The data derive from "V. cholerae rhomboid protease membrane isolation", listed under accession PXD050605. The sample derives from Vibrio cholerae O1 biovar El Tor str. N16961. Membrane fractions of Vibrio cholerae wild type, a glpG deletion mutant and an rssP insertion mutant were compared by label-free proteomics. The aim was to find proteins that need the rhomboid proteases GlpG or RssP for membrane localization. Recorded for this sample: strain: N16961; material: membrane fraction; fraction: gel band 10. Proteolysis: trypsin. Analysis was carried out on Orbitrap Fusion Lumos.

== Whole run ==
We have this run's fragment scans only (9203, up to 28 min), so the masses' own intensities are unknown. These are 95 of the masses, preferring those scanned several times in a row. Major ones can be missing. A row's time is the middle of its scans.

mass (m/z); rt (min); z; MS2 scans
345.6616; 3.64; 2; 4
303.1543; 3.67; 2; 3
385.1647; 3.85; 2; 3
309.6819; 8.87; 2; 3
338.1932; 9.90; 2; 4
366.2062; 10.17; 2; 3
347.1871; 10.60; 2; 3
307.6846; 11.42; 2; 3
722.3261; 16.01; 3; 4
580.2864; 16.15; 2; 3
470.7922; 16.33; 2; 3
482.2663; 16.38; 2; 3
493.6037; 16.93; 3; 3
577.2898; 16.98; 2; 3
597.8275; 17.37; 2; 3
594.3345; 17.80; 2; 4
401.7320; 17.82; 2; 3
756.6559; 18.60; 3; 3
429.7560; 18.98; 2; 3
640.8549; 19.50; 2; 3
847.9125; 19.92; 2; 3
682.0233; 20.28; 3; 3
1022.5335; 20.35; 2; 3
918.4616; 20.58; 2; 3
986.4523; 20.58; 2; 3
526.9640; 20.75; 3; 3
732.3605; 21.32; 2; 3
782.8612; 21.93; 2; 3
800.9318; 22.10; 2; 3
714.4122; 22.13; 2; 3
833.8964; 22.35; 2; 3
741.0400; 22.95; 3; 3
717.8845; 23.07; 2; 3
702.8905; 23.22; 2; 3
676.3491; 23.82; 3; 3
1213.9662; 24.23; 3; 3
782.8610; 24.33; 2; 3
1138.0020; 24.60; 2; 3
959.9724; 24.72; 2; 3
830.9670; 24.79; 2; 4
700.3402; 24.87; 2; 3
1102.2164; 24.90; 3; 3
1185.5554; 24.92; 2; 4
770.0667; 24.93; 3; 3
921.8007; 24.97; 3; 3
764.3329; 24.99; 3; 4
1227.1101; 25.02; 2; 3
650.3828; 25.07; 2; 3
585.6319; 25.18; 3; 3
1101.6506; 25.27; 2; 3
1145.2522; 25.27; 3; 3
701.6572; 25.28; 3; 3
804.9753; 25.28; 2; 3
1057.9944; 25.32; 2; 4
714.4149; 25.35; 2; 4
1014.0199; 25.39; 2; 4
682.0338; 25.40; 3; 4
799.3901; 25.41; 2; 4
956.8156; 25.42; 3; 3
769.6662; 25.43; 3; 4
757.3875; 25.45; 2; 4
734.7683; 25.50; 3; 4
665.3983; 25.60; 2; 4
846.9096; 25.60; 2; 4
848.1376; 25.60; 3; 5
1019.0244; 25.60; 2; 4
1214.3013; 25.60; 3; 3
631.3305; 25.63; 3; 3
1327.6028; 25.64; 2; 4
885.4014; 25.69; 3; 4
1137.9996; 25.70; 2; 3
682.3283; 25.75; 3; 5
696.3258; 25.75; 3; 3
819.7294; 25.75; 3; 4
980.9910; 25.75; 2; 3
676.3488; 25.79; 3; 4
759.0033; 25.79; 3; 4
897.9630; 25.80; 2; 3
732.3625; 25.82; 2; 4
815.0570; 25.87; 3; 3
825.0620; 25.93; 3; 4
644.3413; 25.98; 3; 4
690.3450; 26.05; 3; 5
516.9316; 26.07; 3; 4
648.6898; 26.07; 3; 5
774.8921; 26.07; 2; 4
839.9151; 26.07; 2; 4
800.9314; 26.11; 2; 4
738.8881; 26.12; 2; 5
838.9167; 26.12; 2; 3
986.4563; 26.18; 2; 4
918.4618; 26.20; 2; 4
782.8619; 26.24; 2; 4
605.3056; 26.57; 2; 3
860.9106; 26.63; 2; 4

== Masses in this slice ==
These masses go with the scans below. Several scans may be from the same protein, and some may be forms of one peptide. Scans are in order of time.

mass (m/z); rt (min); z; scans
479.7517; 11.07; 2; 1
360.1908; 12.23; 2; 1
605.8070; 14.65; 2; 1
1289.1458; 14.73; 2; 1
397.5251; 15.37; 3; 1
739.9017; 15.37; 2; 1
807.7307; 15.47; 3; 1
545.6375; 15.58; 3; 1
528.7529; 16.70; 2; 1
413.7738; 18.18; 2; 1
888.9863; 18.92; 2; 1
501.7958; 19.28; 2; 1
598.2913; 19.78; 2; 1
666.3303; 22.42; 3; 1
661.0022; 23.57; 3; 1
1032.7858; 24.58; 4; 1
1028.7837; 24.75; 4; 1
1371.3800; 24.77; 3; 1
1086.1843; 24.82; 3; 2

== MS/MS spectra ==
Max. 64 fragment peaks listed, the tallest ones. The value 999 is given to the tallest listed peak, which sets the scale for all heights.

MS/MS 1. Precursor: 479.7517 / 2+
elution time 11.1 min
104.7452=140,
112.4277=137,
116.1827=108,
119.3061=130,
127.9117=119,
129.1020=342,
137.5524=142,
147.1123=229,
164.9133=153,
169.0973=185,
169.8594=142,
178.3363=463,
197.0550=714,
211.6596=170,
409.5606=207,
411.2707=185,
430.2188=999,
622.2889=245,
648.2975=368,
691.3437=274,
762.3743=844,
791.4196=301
Proposed peptide: no confident match

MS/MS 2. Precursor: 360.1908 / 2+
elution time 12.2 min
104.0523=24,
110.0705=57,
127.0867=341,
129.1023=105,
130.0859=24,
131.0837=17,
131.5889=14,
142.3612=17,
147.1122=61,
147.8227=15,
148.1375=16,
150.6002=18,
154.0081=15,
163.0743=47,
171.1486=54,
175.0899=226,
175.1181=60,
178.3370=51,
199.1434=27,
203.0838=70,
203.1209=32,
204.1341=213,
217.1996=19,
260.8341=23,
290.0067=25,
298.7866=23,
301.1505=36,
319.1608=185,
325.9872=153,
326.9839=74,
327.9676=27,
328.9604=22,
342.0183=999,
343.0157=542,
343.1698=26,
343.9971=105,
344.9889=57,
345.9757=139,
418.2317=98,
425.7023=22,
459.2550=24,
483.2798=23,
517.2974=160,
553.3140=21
Proposed peptide: AMVVDGK, 0.99
Protein: Dihydrolipoyllysine-residue succinyltransferase component of 2-oxoglutarate dehydrogenase complex (VC_2086, Q9KQB4)
Peaks accounted for: 104.05 is imm. M | 129.10 is y1-H2O | 130.09 is y1-NH3 | 147.11 is y1 | 175.09 is a2 | 203.08 is b2 | 204.13 is y2 | 301.15 is y3-H2O | 319.16 is y3 | 418.23 is y4 | 517.30 is y5

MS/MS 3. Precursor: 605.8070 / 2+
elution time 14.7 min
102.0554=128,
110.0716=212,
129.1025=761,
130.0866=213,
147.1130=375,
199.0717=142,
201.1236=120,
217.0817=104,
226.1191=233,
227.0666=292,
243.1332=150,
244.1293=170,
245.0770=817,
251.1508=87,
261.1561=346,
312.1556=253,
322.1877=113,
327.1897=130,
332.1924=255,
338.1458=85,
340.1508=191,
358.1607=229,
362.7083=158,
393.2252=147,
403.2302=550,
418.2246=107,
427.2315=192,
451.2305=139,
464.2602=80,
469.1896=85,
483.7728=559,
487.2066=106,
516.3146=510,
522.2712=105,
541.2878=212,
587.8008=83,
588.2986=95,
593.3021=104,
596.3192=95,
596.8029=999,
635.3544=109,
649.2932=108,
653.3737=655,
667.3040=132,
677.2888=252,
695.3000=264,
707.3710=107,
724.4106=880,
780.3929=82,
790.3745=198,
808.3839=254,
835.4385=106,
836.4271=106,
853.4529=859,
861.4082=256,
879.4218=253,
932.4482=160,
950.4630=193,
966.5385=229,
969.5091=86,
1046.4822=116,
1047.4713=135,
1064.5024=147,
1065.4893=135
Proposed peptide: EDIEAHLAANK, 0.99
Protein: Dihydrolipoyllysine-residue succinyltransferase component of 2-oxoglutarate dehydrogenase complex (VC_2086, Q9KQB4)
Peaks accounted for: 102.06 is a1 | 110.07 is imm. H | 129.10 is y1-H2O | 130.09 is y1-NH3 | 147.11 is y1 | 217.08 is a2 | 227.07 is b2-H2O | 243.13 is IE internal | 244.13 is y2-NH3 | 245.08 is b2 | 251.15 is HL internal | 261.16 is y2 | 322.19 is AHL internal | 327.19 is y6++ | 332.19 is y3 | 338.15 is EAH internal | 340.15 is b3-H2O | 358.16 is b3 | 362.71 is y7++ | 393.23 is AHLA internal | 403.23 is y4 | 418.22 is y8-H2O++ | 427.23 is y8++ | 451.23 is IEAH internal | 469.19 is b4-H2O | 483.77 is y9++ | 487.21 is b4 | 516.31 is y5 | 541.29 is y10++ | 596.80 is prec-H2O++ | 653.37 is y6 | 667.30 is a6 | 677.29 is b6-H2O | 695.30 is b6 | 724.41 is y7 | 780.39 is a7 | 790.37 is b7-H2O | 808.38 is b7 | 835.44 is y8-H2O | 836.43 is y8-NH3 | 853.45 is y8 | 861.41 is b8-H2O | 879.42 is b8 | 932.45 is b9-H2O | 950.46 is b9 | 966.54 is y9 | 1046.48 is b10-H2O | 1047.47 is b10-NH3 | 1064.50 is b10

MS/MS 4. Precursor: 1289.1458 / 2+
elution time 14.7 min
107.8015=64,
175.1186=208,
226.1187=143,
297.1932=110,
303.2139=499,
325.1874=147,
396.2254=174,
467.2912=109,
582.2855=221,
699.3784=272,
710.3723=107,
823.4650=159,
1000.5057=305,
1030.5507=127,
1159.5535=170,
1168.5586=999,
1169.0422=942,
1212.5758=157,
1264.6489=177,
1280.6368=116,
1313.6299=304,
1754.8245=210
Proposed peptide: LKPGAVAGEPTQDTPDATEPSPDKR, 0.90
Protein: Dihydrolipoyllysine-residue succinyltransferase component of 2-oxoglutarate dehydrogenase complex (VC_2086, Q9KQB4)
Peaks accounted for: 175.12 is y1 | 226.12 is PGA internal | 303.21 is y2 | 325.19 is PGAV internal | 396.23 is PGAVA internal | 467.29 is b5 | 699.38 is y6 | 823.47 is b9 | 1000.51 is y9 | 1159.55 is y23-H2O++ | 1168.56 is y23++ | 1212.58 is y11 | 1264.65 is b13 | 1280.64 is prec-NH3++ | 1313.63 is y12 | 1754.82 is y16

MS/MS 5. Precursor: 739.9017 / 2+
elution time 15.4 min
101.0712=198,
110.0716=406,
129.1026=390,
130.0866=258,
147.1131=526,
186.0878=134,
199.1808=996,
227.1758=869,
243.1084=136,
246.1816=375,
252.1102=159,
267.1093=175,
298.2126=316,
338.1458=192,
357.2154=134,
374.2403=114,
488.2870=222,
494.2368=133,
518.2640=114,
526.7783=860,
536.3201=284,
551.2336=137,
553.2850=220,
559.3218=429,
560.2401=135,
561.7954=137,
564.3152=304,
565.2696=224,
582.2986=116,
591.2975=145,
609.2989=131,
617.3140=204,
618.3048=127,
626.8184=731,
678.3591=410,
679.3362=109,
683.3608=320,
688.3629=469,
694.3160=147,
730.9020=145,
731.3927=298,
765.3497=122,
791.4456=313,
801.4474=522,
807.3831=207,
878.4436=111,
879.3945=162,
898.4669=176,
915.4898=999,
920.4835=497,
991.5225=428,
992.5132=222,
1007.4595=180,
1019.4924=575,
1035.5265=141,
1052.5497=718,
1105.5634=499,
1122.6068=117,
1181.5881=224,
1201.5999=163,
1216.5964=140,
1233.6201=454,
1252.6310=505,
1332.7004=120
Proposed peptide: LLAEHNLEANQVK, 0.99
Protein: Dihydrolipoyllysine-residue succinyltransferase component of 2-oxoglutarate dehydrogenase complex (VC_2086, Q9KQB4)
Peaks accounted for: 101.07 is imm. Q | 110.07 is imm. H | 129.10 is y1-H2O | 130.09 is y1-NH3 | 147.11 is y1 | 186.09 is AN internal | 199.18 is a2 | 227.18 is b2 | 243.11 is NQ internal | 246.18 is y2 | 252.11 is HN internal | 267.11 is EH internal | 298.21 is b3 | 338.15 is AEH internal | 357.22 is y3-NH3 | 374.24 is y3 | 488.29 is y4 | 494.24 is EHNL internal | 518.26 is y9-NH3++ | 526.78 is y9++ | 536.32 is a5 | 553.29 is b10++ | 559.32 is y5 | 564.32 is b5 | 582.30 is y10-H2O++ | 591.30 is y10++ | 617.31 is b11++ | 618.30 is y11-NH3++ | 626.82 is y11++ | 678.36 is b6 | 683.36 is y12++ | 688.36 is y6 | 730.90 is prec-H2O++ | 731.39 is prec-NH3++ | 791.45 is b7 | 801.45 is y7 | 898.47 is y8-NH3 | 915.49 is y8 | 920.48 is b8 | 991.52 is b9 | 1035.53 is y9-NH3 | 1052.55 is y9 | 1105.56 is b10 | 1181.59 is y10 | 1216.60 is b11-NH3 | 1233.62 is b11 | 1252.63 is y11 | 1332.70 is b12

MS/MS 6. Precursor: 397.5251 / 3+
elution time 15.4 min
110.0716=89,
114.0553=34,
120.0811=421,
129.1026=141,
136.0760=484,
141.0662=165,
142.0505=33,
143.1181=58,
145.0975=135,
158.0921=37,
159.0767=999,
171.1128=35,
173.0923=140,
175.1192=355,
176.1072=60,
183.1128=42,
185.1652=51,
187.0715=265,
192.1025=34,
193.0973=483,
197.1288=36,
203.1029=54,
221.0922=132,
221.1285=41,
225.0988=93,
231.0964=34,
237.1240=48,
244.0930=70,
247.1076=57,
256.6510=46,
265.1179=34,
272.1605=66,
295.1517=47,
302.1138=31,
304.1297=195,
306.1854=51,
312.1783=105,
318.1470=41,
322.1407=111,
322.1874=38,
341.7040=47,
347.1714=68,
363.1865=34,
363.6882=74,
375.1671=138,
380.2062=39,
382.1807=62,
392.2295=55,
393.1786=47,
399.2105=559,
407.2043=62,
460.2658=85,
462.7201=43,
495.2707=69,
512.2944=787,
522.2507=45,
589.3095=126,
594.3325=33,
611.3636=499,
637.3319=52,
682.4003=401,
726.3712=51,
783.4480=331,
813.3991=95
Proposed peptide: FTESHEWVR, 0.99
Protein: Glycine cleavage system H protein (gcvH, Q9KMP5)
Peaks accounted for: 110.07 is imm. H | 120.08 is imm. F | 158.09 is y1-NH3 | 175.12 is y1 | 221.13 is a2 | 363.69 is y5++ | 407.20 is y6++ | 460.27 is y3 | 462.72 is y7-H2O++ | 522.25 is y8++ | 589.31 is y4 | 726.37 is y5 | 813.40 is y6
Likely also present: DAGYTAVISHR (3+, m/z 397.20): 187.07 is b2 | 244.09 is b3 | 312.18 is y2 | 399.21 is y3 | 512.29 is y4 | 611.36 is y5 | 682.40 is y6 | 783.45 is y7

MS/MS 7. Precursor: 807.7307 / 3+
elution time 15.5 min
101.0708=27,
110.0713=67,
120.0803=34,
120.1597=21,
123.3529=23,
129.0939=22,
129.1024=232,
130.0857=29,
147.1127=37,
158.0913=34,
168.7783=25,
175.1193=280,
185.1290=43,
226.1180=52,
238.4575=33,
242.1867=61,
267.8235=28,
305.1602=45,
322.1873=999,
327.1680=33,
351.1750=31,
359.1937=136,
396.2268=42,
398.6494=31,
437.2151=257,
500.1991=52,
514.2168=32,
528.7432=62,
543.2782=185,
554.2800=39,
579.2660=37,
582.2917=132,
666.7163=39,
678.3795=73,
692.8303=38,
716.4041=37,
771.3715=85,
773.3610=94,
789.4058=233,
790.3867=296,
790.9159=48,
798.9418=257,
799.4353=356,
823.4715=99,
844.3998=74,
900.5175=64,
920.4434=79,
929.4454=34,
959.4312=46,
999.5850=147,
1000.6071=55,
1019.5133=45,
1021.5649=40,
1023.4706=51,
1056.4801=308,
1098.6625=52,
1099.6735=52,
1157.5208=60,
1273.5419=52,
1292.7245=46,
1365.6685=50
Relative to scan 4, this peptide measures about 156.11 Da lighter. Recurring here: scan 4's b9. Shifted by that mass: scan 4's y2 to 147.11 (y1 here), y6 to 543.28 (y5 here), y9 to 844.40 (y8 here), y11 to 1056.48 (y10 here), y12 to 1157.52 (y11 here).
Proposed peptide: LKPGAVAGEPTQDTPDATEPSPDK, 0.90
Protein: Dihydrolipoyllysine-residue succinyltransferase component of 2-oxoglutarate dehydrogenase complex (VC_2086, Q9KQB4)
Peaks accounted for: 101.07 is imm. Q | 129.10 is y1-H2O | 130.09 is y1-NH3 | 147.11 is y1 | 226.12 is PGA internal | 242.19 is b2 | 327.17 is PTQ internal | 359.19 is y3 | 396.23 is PGAVA internal | 514.22 is PDATE internal | 528.74 is y10++ | 543.28 is y5 | 579.27 is y11++ | 773.36 is y7 | 789.41 is b16++ | 823.47 is b9 | 844.40 is y8 | 959.43 is y9 | 1021.56 is b11 | 1023.47 is b21-NH3++ | 1056.48 is y10 | 1157.52 is y11

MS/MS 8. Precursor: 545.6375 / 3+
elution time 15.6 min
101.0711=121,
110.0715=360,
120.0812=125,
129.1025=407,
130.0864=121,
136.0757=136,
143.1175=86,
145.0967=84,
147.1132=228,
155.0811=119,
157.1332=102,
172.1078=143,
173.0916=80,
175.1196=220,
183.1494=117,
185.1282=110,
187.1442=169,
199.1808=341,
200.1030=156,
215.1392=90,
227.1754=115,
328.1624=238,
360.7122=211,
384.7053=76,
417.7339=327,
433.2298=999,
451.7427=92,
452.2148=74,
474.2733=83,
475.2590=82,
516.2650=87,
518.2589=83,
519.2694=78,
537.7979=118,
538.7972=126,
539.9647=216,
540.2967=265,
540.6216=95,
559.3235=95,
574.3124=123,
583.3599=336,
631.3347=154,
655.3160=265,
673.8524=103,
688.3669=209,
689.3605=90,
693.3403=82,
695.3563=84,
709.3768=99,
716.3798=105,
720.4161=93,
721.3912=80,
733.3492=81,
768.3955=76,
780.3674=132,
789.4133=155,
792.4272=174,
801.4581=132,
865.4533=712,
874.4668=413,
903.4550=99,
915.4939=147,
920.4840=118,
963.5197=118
Relative to scan 5, this peptide measures about 156.10 Da heavier. Shared peaks include that scan's y1, y5, y6, y7 and y8. Moved by the same mass, divided by the ion's charge: that scan's b5 to 720.42 (b6 here), b10++ to 631.33 (b11++ here), b11++ to 695.36 (b12++ here).
Proposed peptide: RLLAEHNLEANQVK, 0.99
Protein: Dihydrolipoyllysine-residue succinyltransferase component of 2-oxoglutarate dehydrogenase complex (VC_2086, Q9KQB4)
Peaks accounted for: 101.07 is imm. Q | 110.07 is imm. H | 129.10 is y1-H2O | 130.09 is y1-NH3 | 147.11 is y1 | 360.71 is b6++ | 417.73 is b7++ | 474.27 is b8++ | 518.26 is y9-NH3++ | 538.80 is b9++ | 539.96 is prec-NH3+++ | 540.30 is prec-NH3+++ isotope | 559.32 is y5 | 574.31 is b10++ | 583.36 is b5 | 631.33 is b11++ | 688.37 is y6 | 695.36 is b12++ | 720.42 is b6 | 801.46 is y7 | 915.49 is y8

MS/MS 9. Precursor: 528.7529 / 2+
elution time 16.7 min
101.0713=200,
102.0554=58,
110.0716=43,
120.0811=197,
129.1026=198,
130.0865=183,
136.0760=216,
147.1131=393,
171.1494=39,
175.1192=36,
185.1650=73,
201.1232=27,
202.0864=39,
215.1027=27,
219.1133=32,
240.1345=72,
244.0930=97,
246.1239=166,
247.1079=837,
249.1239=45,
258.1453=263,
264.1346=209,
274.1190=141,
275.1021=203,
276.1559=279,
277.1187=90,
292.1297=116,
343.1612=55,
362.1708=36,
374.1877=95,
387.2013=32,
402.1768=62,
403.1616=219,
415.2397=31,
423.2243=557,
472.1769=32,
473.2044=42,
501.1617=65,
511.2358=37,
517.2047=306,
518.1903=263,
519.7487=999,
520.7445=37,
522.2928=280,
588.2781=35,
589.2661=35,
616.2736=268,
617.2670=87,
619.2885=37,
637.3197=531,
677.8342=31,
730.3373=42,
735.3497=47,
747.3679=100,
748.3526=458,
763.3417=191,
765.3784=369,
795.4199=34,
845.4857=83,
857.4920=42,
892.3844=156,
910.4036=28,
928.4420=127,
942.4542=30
Proposed peptide: QYQDVFEK, 0.99
Protein: Dihydrolipoyllysine-residue succinyltransferase component of 2-oxoglutarate dehydrogenase complex (VC_2086, Q9KQB4)
Peaks accounted for: 101.07 is a1 | 102.06 is imm. E | 120.08 is imm. F | 129.10 is y1-H2O | 130.09 is y1-NH3 | 136.08 is imm. Y | 147.11 is y1 | 215.10 is DV internal | 244.09 is QD internal | 249.12 is FE-CO internal | 258.15 is y2-H2O | 264.13 is a2 | 274.12 is b2-H2O | 275.10 is b2-NH3 | 276.16 is y2 | 277.12 is FE internal | 292.13 is b2 | 343.16 is QDV internal | 362.17 is DVF internal | 374.19 is y6-H2O++ | 402.18 is b3-H2O | 403.16 is b3-NH3 | 423.22 is y3 | 517.20 is b4-H2O | 518.19 is b4-NH3 | 519.75 is prec-H2O++ | 522.29 is y4 | 616.27 is b5-H2O | 637.32 is y5 | 747.37 is y6-H2O | 748.35 is y6-NH3 | 763.34 is b6-H2O | 765.38 is y6 | 892.38 is b7-H2O | 910.40 is b7 | 928.44 is y7

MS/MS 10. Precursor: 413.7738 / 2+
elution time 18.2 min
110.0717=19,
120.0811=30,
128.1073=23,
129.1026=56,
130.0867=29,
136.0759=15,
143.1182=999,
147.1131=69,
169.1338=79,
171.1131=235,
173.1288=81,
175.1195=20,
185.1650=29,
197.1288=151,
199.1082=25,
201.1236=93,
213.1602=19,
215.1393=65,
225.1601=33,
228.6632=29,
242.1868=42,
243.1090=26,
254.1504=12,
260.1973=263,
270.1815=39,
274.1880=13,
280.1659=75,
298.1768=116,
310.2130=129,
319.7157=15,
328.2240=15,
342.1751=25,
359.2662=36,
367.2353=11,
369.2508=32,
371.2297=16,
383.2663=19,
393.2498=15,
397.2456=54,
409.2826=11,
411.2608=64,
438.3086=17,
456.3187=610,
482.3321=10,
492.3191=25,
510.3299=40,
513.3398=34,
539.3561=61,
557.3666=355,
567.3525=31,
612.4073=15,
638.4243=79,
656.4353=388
Proposed peptide: GLVTPVLK, 0.99
Protein: Dihydrolipoyllysine-residue succinyltransferase component of 2-oxoglutarate dehydrogenase complex (VC_2086, Q9KQB4)
Peaks accounted for: 129.10 is y1-H2O | 130.09 is y1-NH3 | 143.12 is a2 | 147.11 is y1 | 169.13 is PV-CO internal | 171.11 is b2 | 173.13 is VT-CO internal | 185.17 is LV-CO internal | 197.13 is PV internal | 199.11 is TP internal | 201.12 is VT internal | 213.16 is LV internal | 228.66 is y4++ | 242.19 is a3 | 260.20 is y2 | 270.18 is b3 | 280.17 is VTP-H2O internal | 298.18 is VTP internal | 310.21 is PVL internal | 319.72 is y6-H2O++ | 359.27 is y3 | 371.23 is b4 | 397.25 is VTPV internal | 411.26 is LVTP internal | 438.31 is y4-H2O | 456.32 is y4 | 539.36 is y5-H2O | 557.37 is y5 | 567.35 is b6 | 638.42 is y6-H2O | 656.44 is y6

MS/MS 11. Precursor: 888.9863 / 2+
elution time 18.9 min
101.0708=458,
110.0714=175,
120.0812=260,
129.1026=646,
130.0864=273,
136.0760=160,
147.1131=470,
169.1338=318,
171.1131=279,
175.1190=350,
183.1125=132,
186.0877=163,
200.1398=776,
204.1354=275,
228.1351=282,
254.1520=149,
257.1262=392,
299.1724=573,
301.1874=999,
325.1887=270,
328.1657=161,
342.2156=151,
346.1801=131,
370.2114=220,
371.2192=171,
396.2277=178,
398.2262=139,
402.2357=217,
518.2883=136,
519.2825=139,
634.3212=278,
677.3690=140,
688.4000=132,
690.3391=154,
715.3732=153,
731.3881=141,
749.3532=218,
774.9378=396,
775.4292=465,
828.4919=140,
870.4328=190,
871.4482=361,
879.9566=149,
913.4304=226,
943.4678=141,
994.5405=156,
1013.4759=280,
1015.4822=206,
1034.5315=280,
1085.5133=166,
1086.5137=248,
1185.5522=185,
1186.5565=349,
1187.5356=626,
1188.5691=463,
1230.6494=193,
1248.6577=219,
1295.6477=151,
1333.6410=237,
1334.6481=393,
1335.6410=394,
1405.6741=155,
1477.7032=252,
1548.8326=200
Proposed peptide: not identified

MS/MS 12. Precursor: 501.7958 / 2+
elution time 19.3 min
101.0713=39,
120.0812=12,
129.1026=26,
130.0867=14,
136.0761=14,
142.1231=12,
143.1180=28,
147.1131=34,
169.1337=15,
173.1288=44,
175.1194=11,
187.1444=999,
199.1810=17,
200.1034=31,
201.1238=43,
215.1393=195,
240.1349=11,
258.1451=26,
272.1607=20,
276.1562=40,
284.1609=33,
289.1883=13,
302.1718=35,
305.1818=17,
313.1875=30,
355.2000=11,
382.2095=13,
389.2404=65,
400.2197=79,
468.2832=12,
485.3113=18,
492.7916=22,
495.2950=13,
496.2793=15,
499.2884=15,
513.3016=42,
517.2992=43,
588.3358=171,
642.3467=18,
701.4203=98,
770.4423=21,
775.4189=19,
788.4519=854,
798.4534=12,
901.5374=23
Proposed peptide: TLSLAQIEK, 0.99
Protein: Dihydrolipoyllysine-residue succinyltransferase component of 2-oxoglutarate dehydrogenase complex (VC_2086, Q9KQB4)
Peaks accounted for: 101.07 is imm. Q | 129.10 is y1-H2O | 130.09 is y1-NH3 | 147.11 is y1 | 173.13 is LS-CO internal | 187.14 is a2 | 200.10 is AQ internal | 201.12 is LS internal | 215.14 is b2 | 258.15 is y2-H2O | 272.16 is SLA internal | 276.16 is y2 | 284.16 is b3-H2O | 302.17 is b3 | 313.19 is LAQ internal | 389.24 is y3 | 400.22 is SLAQ internal | 468.28 is b5-H2O | 492.79 is prec-H2O++ | 499.29 is y4-H2O | 517.30 is y4 | 588.34 is y5 | 701.42 is y6 | 770.44 is y7-H2O | 788.45 is y7 | 901.54 is y8

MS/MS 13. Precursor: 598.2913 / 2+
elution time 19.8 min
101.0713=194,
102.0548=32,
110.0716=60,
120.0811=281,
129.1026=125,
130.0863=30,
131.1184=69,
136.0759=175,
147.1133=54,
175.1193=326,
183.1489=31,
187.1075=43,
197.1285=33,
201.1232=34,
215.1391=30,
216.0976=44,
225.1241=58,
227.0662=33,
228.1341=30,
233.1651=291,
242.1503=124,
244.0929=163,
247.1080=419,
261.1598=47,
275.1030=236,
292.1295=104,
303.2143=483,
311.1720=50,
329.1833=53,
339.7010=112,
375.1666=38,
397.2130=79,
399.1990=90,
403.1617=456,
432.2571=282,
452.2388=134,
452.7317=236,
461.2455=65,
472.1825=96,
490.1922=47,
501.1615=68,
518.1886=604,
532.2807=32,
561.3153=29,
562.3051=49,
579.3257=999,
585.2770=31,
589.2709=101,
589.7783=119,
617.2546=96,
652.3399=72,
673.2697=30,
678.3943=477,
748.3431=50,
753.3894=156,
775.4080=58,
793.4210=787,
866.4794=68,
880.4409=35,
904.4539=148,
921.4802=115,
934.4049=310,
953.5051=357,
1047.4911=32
Proposed peptide: [Gln->pyro-Glu]-QYQDVFEKR, 0.99
Protein: Dihydrolipoyllysine-residue succinyltransferase component of 2-oxoglutarate dehydrogenase complex (VC_2086, Q9KQB4)
Peaks accounted for: 101.07 is imm. Q | 102.05 is imm. E | 120.08 is imm. F | 136.08 is imm. Y | 175.12 is y1 | 216.10 is QD-CO internal | 244.09 is QD internal | 247.11 is a2 | 275.10 is b2 | 292.13 is YQ internal | 303.21 is y2 | 339.70 is y5++ | 375.17 is a3 | 397.21 is y6++ | 403.16 is b3 | 432.26 is y3 | 452.24 is y7-H2O++ | 452.73 is y7-NH3++ | 461.25 is y7++ | 490.19 is a4 | 501.16 is b4-NH3 | 518.19 is b4 | 561.32 is y4-H2O | 562.31 is y4-NH3 | 579.33 is y4 | 589.78 is prec-NH3++ | 617.25 is b5 | 678.39 is y5 | 775.41 is y6-H2O | 793.42 is y6 | 904.45 is y7-NH3 | 921.48 is y7

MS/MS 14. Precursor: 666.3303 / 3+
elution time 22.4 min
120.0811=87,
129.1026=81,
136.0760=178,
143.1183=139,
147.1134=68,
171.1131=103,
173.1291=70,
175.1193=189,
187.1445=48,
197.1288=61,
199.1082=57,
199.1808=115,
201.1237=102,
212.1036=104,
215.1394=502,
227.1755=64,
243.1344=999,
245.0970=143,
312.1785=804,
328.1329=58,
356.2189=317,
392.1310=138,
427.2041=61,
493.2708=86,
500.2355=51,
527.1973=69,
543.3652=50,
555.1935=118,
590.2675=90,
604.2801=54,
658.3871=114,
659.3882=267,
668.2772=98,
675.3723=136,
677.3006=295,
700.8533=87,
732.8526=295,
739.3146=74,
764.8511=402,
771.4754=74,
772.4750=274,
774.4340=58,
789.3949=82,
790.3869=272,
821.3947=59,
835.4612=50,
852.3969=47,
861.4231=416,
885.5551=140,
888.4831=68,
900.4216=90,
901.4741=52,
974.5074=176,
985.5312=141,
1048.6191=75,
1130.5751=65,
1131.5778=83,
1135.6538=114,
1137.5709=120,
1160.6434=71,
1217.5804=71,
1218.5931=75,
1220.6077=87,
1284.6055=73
Proposed peptide: IEILPM[Oxidation]M[Oxidation]YLALSYDHR, 0.90
Protein: Dihydrolipoyllysine-residue succinyltransferase component of 2-oxoglutarate dehydrogenase complex (VC_2086, Q9KQB4)
Peaks accounted for: 136.08 is imm. Y | 173.13 is LS-CO internal | 175.12 is y1 | 199.18 is IL-CO internal | 201.12 is LS internal | 215.14 is a2 | 227.18 is IL internal | 243.13 is b2 | 245.10 is PM[Oxidation] internal | 312.18 is y2 | 356.22 is b3 | 392.13 is PM[Oxidation]M[Oxidation] internal | 427.20 is y3 | 555.19 is PM[Oxidation]M[Oxidation]Y internal | 590.27 is y4 | 668.28 is PM[Oxidation]M[Oxidation]YL internal | 677.30 is y5 | 732.85 is y12-CH4SO++ | 739.31 is PM[Oxidation]M[Oxidation]YLA internal | 764.85 is y12++ | 789.39 is y13-CH4SO++ | 790.39 is y6 | 821.39 is y13++ | 861.42 is y7 | 974.51 is y8 | 1137.57 is y9 | 1220.61 is y10-CH4SO | 1284.61 is y10

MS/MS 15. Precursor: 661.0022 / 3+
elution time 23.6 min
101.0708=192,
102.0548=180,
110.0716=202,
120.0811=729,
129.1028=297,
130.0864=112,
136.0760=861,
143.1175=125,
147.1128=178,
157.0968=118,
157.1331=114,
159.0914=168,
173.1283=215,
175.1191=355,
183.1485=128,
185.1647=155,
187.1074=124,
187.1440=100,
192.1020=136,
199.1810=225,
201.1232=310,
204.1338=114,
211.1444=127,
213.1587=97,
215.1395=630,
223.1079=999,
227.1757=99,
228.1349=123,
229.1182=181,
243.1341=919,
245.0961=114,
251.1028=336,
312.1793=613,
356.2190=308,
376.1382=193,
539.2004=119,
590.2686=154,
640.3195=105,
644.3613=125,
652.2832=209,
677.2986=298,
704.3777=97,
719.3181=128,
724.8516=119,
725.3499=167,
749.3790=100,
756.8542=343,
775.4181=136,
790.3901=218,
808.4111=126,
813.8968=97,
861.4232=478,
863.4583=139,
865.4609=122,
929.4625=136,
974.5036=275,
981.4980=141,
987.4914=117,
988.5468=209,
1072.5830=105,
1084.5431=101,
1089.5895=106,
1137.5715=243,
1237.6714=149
Compared with scan 14, this peptide measures about 15.98 Da lighter. Shared peaks include that scan's y1, y2, y4, y5, y6, y7, y8 and y9. Shifted by that mass, divided by the ion's charge: scan 14's y12++ to 756.85.
Proposed peptide: IEILPM[Oxidation]MYLALSYDHR, 0.50; alternatively IEILPMM[Oxidation]YLALSYDHR, 0.45
Localization is not certain.
Protein: Dihydrolipoyllysine-residue succinyltransferase component of 2-oxoglutarate dehydrogenase complex (VC_2086, Q9KQB4)
Peaks accounted for (top candidate): 102.05 is imm. E | 110.07 is imm. H | 136.08 is imm. Y | 173.13 is LS-CO internal | 175.12 is y1 | 183.15 is LP-CO internal | 199.18 is IL-CO internal | 201.12 is LS internal | 211.14 is LP internal | 215.14 is a2 | 223.11 is SY-CO internal | 227.18 is IL internal | 243.13 is b2 | 245.10 is PM[Oxidation] internal | 251.10 is SY internal | 312.18 is y2 | 356.22 is b3 | 376.14 is PM[Oxidation]M internal | 539.20 is PM[Oxidation]MY internal | 590.27 is y4 | 652.28 is PM[Oxidation]MYL internal | 677.30 is y5 | 724.85 is y12-CH4SO++ | 725.35 is y12-CH4SO++ isotope | 756.85 is y12++ | 790.39 is y6 | 861.42 is y7 | 974.50 is y8 | 1137.57 is y9

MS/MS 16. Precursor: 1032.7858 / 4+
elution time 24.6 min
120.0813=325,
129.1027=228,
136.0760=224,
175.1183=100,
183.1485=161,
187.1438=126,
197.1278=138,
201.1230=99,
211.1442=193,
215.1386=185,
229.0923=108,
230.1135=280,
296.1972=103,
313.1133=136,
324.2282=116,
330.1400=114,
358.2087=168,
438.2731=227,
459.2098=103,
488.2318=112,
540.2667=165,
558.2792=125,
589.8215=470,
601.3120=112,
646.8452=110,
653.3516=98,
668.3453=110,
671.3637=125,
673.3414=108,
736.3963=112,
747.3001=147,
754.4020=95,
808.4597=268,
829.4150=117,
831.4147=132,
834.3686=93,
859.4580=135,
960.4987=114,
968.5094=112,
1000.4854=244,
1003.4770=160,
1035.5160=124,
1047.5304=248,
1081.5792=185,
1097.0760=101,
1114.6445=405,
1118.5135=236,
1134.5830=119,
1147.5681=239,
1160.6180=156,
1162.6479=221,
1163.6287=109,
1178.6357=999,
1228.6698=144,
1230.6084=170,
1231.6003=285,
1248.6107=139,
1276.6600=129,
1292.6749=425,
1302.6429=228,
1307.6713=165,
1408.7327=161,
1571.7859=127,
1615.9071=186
Proposed peptide: LTVDELTGGNFTITNGGVFGSLMSTPIINPPQAAILGM[Oxidation]HK, 0.90
Protein: Dihydrolipoyllysine-residue succinyltransferase component of 2-oxoglutarate dehydrogenase complex (VC_2086, Q9KQB4)
Peaks accounted for: 120.08 is imm. F | 129.10 is y1-H2O | 183.15 is PI-CO internal | 187.14 is a2 | 197.13 is b2-H2O | 201.12 is TV internal | 211.14 is PI internal | 215.14 is b2 | 229.09 is GGN internal | 296.20 is b3-H2O | 324.23 is PII internal | 330.14 is TGGN internal | 438.27 is PIIN internal | 459.21 is DELT internal | 488.23 is y4 | 540.27 is b5-H2O | 558.28 is b5 | 589.82 is y11++ | 601.31 is y5 | 646.85 is y12++ | 653.35 is b6-H2O | 671.36 is b6 | 754.40 is b7-H2O | 808.46 is y15++ | 829.42 is b8 | 1000.49 is b10 | 1081.58 is y10 | 1114.64 is y11-CH4SO | 1147.57 is b11 | 1178.64 is y11 | 1230.61 is b12-H2O | 1231.60 is b12-NH3 | 1248.61 is b12 | 1276.66 is y25++ | 1292.67 is y12 | 1615.91 is y15

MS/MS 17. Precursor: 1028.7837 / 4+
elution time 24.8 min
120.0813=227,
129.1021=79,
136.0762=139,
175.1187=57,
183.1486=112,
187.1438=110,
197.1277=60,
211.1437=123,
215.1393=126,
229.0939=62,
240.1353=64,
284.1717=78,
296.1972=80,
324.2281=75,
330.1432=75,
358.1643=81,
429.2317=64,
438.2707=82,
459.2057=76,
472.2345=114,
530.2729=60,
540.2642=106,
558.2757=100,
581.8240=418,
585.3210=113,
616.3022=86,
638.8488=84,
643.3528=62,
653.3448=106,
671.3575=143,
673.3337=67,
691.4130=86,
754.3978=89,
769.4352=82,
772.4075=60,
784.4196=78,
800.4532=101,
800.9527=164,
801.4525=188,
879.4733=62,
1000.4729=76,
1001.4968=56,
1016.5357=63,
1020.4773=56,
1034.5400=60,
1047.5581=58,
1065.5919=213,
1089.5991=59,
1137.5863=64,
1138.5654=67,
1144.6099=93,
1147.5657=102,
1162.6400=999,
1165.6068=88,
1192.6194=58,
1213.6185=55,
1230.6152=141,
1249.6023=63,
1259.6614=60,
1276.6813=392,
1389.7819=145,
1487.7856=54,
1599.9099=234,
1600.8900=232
Compared with scan 16, the neutral mass is about 16.01 Da lighter. Shared peaks include scan 16's b2, b5, b6 and b11. Moved by the same mass, divided by the ion's charge: that scan's y4 to 472.23, y10 to 1065.59, y11 to 1162.64, y11++ to 581.82, y12 to 1276.68.
Proposed peptide: LTVDELTGGNFTITNGGVFGSLMSTPIINPPQAAILGMHK, 0.90
Protein: Dihydrolipoyllysine-residue succinyltransferase component of 2-oxoglutarate dehydrogenase complex (VC_2086, Q9KQB4)
Peaks accounted for: 120.08 is imm. F | 129.10 is y1-H2O | 183.15 is PI-CO internal | 187.14 is a2 | 197.13 is b2-H2O | 211.14 is PI internal | 215.14 is b2 | 229.09 is GGN internal | 284.17 is y2 | 296.20 is b3-H2O | 324.23 is PII internal | 330.14 is TGGN internal | 429.23 is b4 | 438.27 is PIIN internal | 459.21 is DELT internal | 472.23 is y4 | 540.26 is b5-H2O | 558.28 is b5 | 581.82 is y11++ | 585.32 is y5 | 638.85 is y12++ | 653.34 is b6-H2O | 671.36 is b6 | 754.40 is b7-H2O | 769.44 is y7 | 772.41 is b7 | 800.45 is y15++ | 800.95 is y15++ isotope | 801.45 is y15++ 2nd isotope | 1065.59 is y10 | 1147.57 is b11 | 1162.64 is y11 | 1230.62 is b12-H2O | 1259.66 is y12-NH3 | 1276.68 is y12 | 1389.78 is y13 | 1599.91 is y15

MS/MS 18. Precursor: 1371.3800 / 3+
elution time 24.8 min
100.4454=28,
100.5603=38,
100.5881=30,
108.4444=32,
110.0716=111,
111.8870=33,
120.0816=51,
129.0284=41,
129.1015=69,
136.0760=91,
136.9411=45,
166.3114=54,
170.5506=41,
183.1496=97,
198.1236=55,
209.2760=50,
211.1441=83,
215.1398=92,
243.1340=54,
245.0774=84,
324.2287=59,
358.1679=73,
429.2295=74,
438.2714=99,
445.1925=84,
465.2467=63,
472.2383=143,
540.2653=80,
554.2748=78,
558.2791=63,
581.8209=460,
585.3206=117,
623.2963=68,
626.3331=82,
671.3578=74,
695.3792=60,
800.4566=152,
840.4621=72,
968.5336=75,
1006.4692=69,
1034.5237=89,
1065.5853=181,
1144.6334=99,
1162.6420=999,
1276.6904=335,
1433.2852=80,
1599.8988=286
The same neutral mass as scan 17, at another charge and at about the same time. Recurring here: scan 17's y4, y5, y10, y11, y11++, y12, y15 and y15++.
Proposed peptide: LTVDELTGGNFTITNGGVFGSLMSTPIINPPQAAILGMHK, 0.90
Protein: Dihydrolipoyllysine-residue succinyltransferase component of 2-oxoglutarate dehydrogenase complex (VC_2086, Q9KQB4)
Peaks accounted for: 110.07 is imm. H | 120.08 is imm. F | 129.10 is y1-H2O | 183.15 is PI-CO internal | 211.14 is PI internal | 215.14 is b2 | 243.13 is EL internal | 245.08 is DE internal | 324.23 is PII internal | 429.23 is b4 | 438.27 is PIIN internal | 445.19 is TVDE internal | 465.25 is PPQAA internal | 472.24 is y4 | 540.27 is b5-H2O | 558.28 is b5 | 581.82 is y11++ | 585.32 is y5 | 671.36 is b6 | 695.38 is y13++ | 800.46 is y15++ | 840.46 is y8 | 968.53 is y9 | 1065.59 is y10 | 1162.64 is y11 | 1276.69 is y12 | 1599.90 is y15

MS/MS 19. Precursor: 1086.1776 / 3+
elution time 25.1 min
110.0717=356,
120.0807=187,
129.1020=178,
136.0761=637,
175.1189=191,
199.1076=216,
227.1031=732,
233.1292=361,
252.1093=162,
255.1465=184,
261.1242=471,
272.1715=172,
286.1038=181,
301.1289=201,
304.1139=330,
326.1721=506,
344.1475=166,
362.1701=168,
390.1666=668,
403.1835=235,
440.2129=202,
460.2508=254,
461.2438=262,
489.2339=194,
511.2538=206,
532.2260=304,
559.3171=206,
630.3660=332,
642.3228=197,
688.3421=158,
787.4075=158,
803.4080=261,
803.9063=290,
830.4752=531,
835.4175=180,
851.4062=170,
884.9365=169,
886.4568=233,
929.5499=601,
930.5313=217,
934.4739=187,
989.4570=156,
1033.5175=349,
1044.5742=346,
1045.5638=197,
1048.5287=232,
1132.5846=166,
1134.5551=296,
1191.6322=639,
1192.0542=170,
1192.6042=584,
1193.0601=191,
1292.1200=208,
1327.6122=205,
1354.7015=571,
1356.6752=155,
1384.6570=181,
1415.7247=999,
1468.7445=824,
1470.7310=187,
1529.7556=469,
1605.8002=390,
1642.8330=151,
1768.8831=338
Proposed peptide: YPEVNASIDGDDLVYHNYFDVSIAVSTPR, 0.90
Protein: Dihydrolipoyllysine-residue succinyltransferase component of 2-oxoglutarate dehydrogenase complex (VC_2086, Q9KQB4)
Peaks accounted for: 110.07 is imm. H | 120.08 is imm. F | 136.08 is imm. Y | 175.12 is y1 | 199.11 is TP internal | 227.10 is PE internal | 233.13 is a2 | 252.11 is HN internal | 255.15 is y2-NH3 | 261.12 is b2 | 272.17 is y2 | 301.13 is YH internal | 326.17 is PEV internal | 344.15 is DDL internal | 362.17 is a3 | 390.17 is b3 | 440.21 is PEVN internal | 460.25 is y4 | 489.23 is b4 | 511.25 is PEVNA internal | 559.32 is y5 | 630.37 is y6 | 803.41 is y14++ | 803.91 is y14++ isotope | 830.48 is y8 | 884.94 is y15++ | 929.55 is y9 | 934.47 is y16++ | 989.46 is b9 | 1044.57 is y10 | 1048.53 is y18++ | 1134.56 is y20++ | 1191.63 is y11 | 1192.05 is y21++ | 1292.12 is y23++ | 1354.70 is y12 | 1384.66 is y25++ | 1468.74 is y13 | 1605.80 is y14 | 1768.88 is y15

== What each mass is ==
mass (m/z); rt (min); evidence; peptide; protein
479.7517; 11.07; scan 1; unlabelled; -
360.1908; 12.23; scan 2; AMVVDGK; Dihydrolipoyllysine-residue succinyltransferase component of 2-oxoglutarate dehydrogenase complex (Q9KQB4)
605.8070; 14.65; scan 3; EDIEAHLAANK; Dihydrolipoyllysine-residue succinyltransferase component of 2-oxoglutarate dehydrogenase complex (Q9KQB4)
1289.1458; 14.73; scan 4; LKPGAVAGEPTQDTPDATEPSPDKR; Dihydrolipoyllysine-residue succinyltransferase component of 2-oxoglutarate dehydrogenase complex (Q9KQB4)
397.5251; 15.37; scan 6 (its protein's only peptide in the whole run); FTESHEWVR; gcvH (rests on one peptide)
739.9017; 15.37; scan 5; LLAEHNLEANQVK; Dihydrolipoyllysine-residue succinyltransferase component of 2-oxoglutarate dehydrogenase complex (Q9KQB4)
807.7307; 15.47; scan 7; LKPGAVAGEPTQDTPDATEPSPDK; Dihydrolipoyllysine-residue succinyltransferase component of 2-oxoglutarate dehydrogenase complex (Q9KQB4)
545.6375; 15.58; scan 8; RLLAEHNLEANQVK; Dihydrolipoyllysine-residue succinyltransferase component of 2-oxoglutarate dehydrogenase complex (Q9KQB4)
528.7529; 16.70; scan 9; QYQDVFEK; Dihydrolipoyllysine-residue succinyltransferase component of 2-oxoglutarate dehydrogenase complex (Q9KQB4)
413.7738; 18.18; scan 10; GLVTPVLK; Dihydrolipoyllysine-residue succinyltransferase component of 2-oxoglutarate dehydrogenase complex (Q9KQB4)
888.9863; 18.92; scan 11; unlabelled; -
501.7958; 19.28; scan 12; TLSLAQIEK; Dihydrolipoyllysine-residue succinyltransferase component of 2-oxoglutarate dehydrogenase complex (Q9KQB4)
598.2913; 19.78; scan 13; [Gln->pyro-Glu]-QYQDVFEKR; Dihydrolipoyllysine-residue succinyltransferase component of 2-oxoglutarate dehydrogenase complex (Q9KQB4)
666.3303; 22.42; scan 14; IEILPM[Oxidation]M[Oxidation]YLALSYDHR; Dihydrolipoyllysine-residue succinyltransferase component of 2-oxoglutarate dehydrogenase complex (Q9KQB4)
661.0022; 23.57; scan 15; IEILPM[Oxidation]MYLALSYDHR (site uncertain); Dihydrolipoyllysine-residue succinyltransferase component of 2-oxoglutarate dehydrogenase complex (Q9KQB4)
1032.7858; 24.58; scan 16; LTVDELTGGNFTITNGGVFGSLMSTPIINPPQAAILGM[Oxidation]HK; Dihydrolipoyllysine-residue succinyltransferase component of 2-oxoglutarate dehydrogenase complex (Q9KQB4)
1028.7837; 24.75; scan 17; LTVDELTGGNFTITNGGVFGSLMSTPIINPPQAAILGMHK; Dihydrolipoyllysine-residue succinyltransferase component of 2-oxoglutarate dehydrogenase complex (Q9KQB4)
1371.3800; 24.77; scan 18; LTVDELTGGNFTITNGGVFGSLMSTPIINPPQAAILGMHK; Dihydrolipoyllysine-residue succinyltransferase component of 2-oxoglutarate dehydrogenase complex (Q9KQB4)
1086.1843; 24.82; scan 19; YPEVNASIDGDDLVYHNYFDVSIAVSTPR; Dihydrolipoyllysine-residue succinyltransferase component of 2-oxoglutarate dehydrogenase complex (Q9KQB4)

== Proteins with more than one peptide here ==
- Scans 2, 3, 4, 5, 7, 8, 9, 10, 12, 13, 14, 15, 16, 17, 18 and 19: 13 peptides of Dihydrolipoyllysine-residue succinyltransferase component of 2-oxoglutarate dehydrogenase complex (VC_2086, Q9KQB4). These scans cover residues 76-100, 119-132, 143-153, 218-226, 248-284, 288-296, 310-349 and 354-376 of its 404 residues.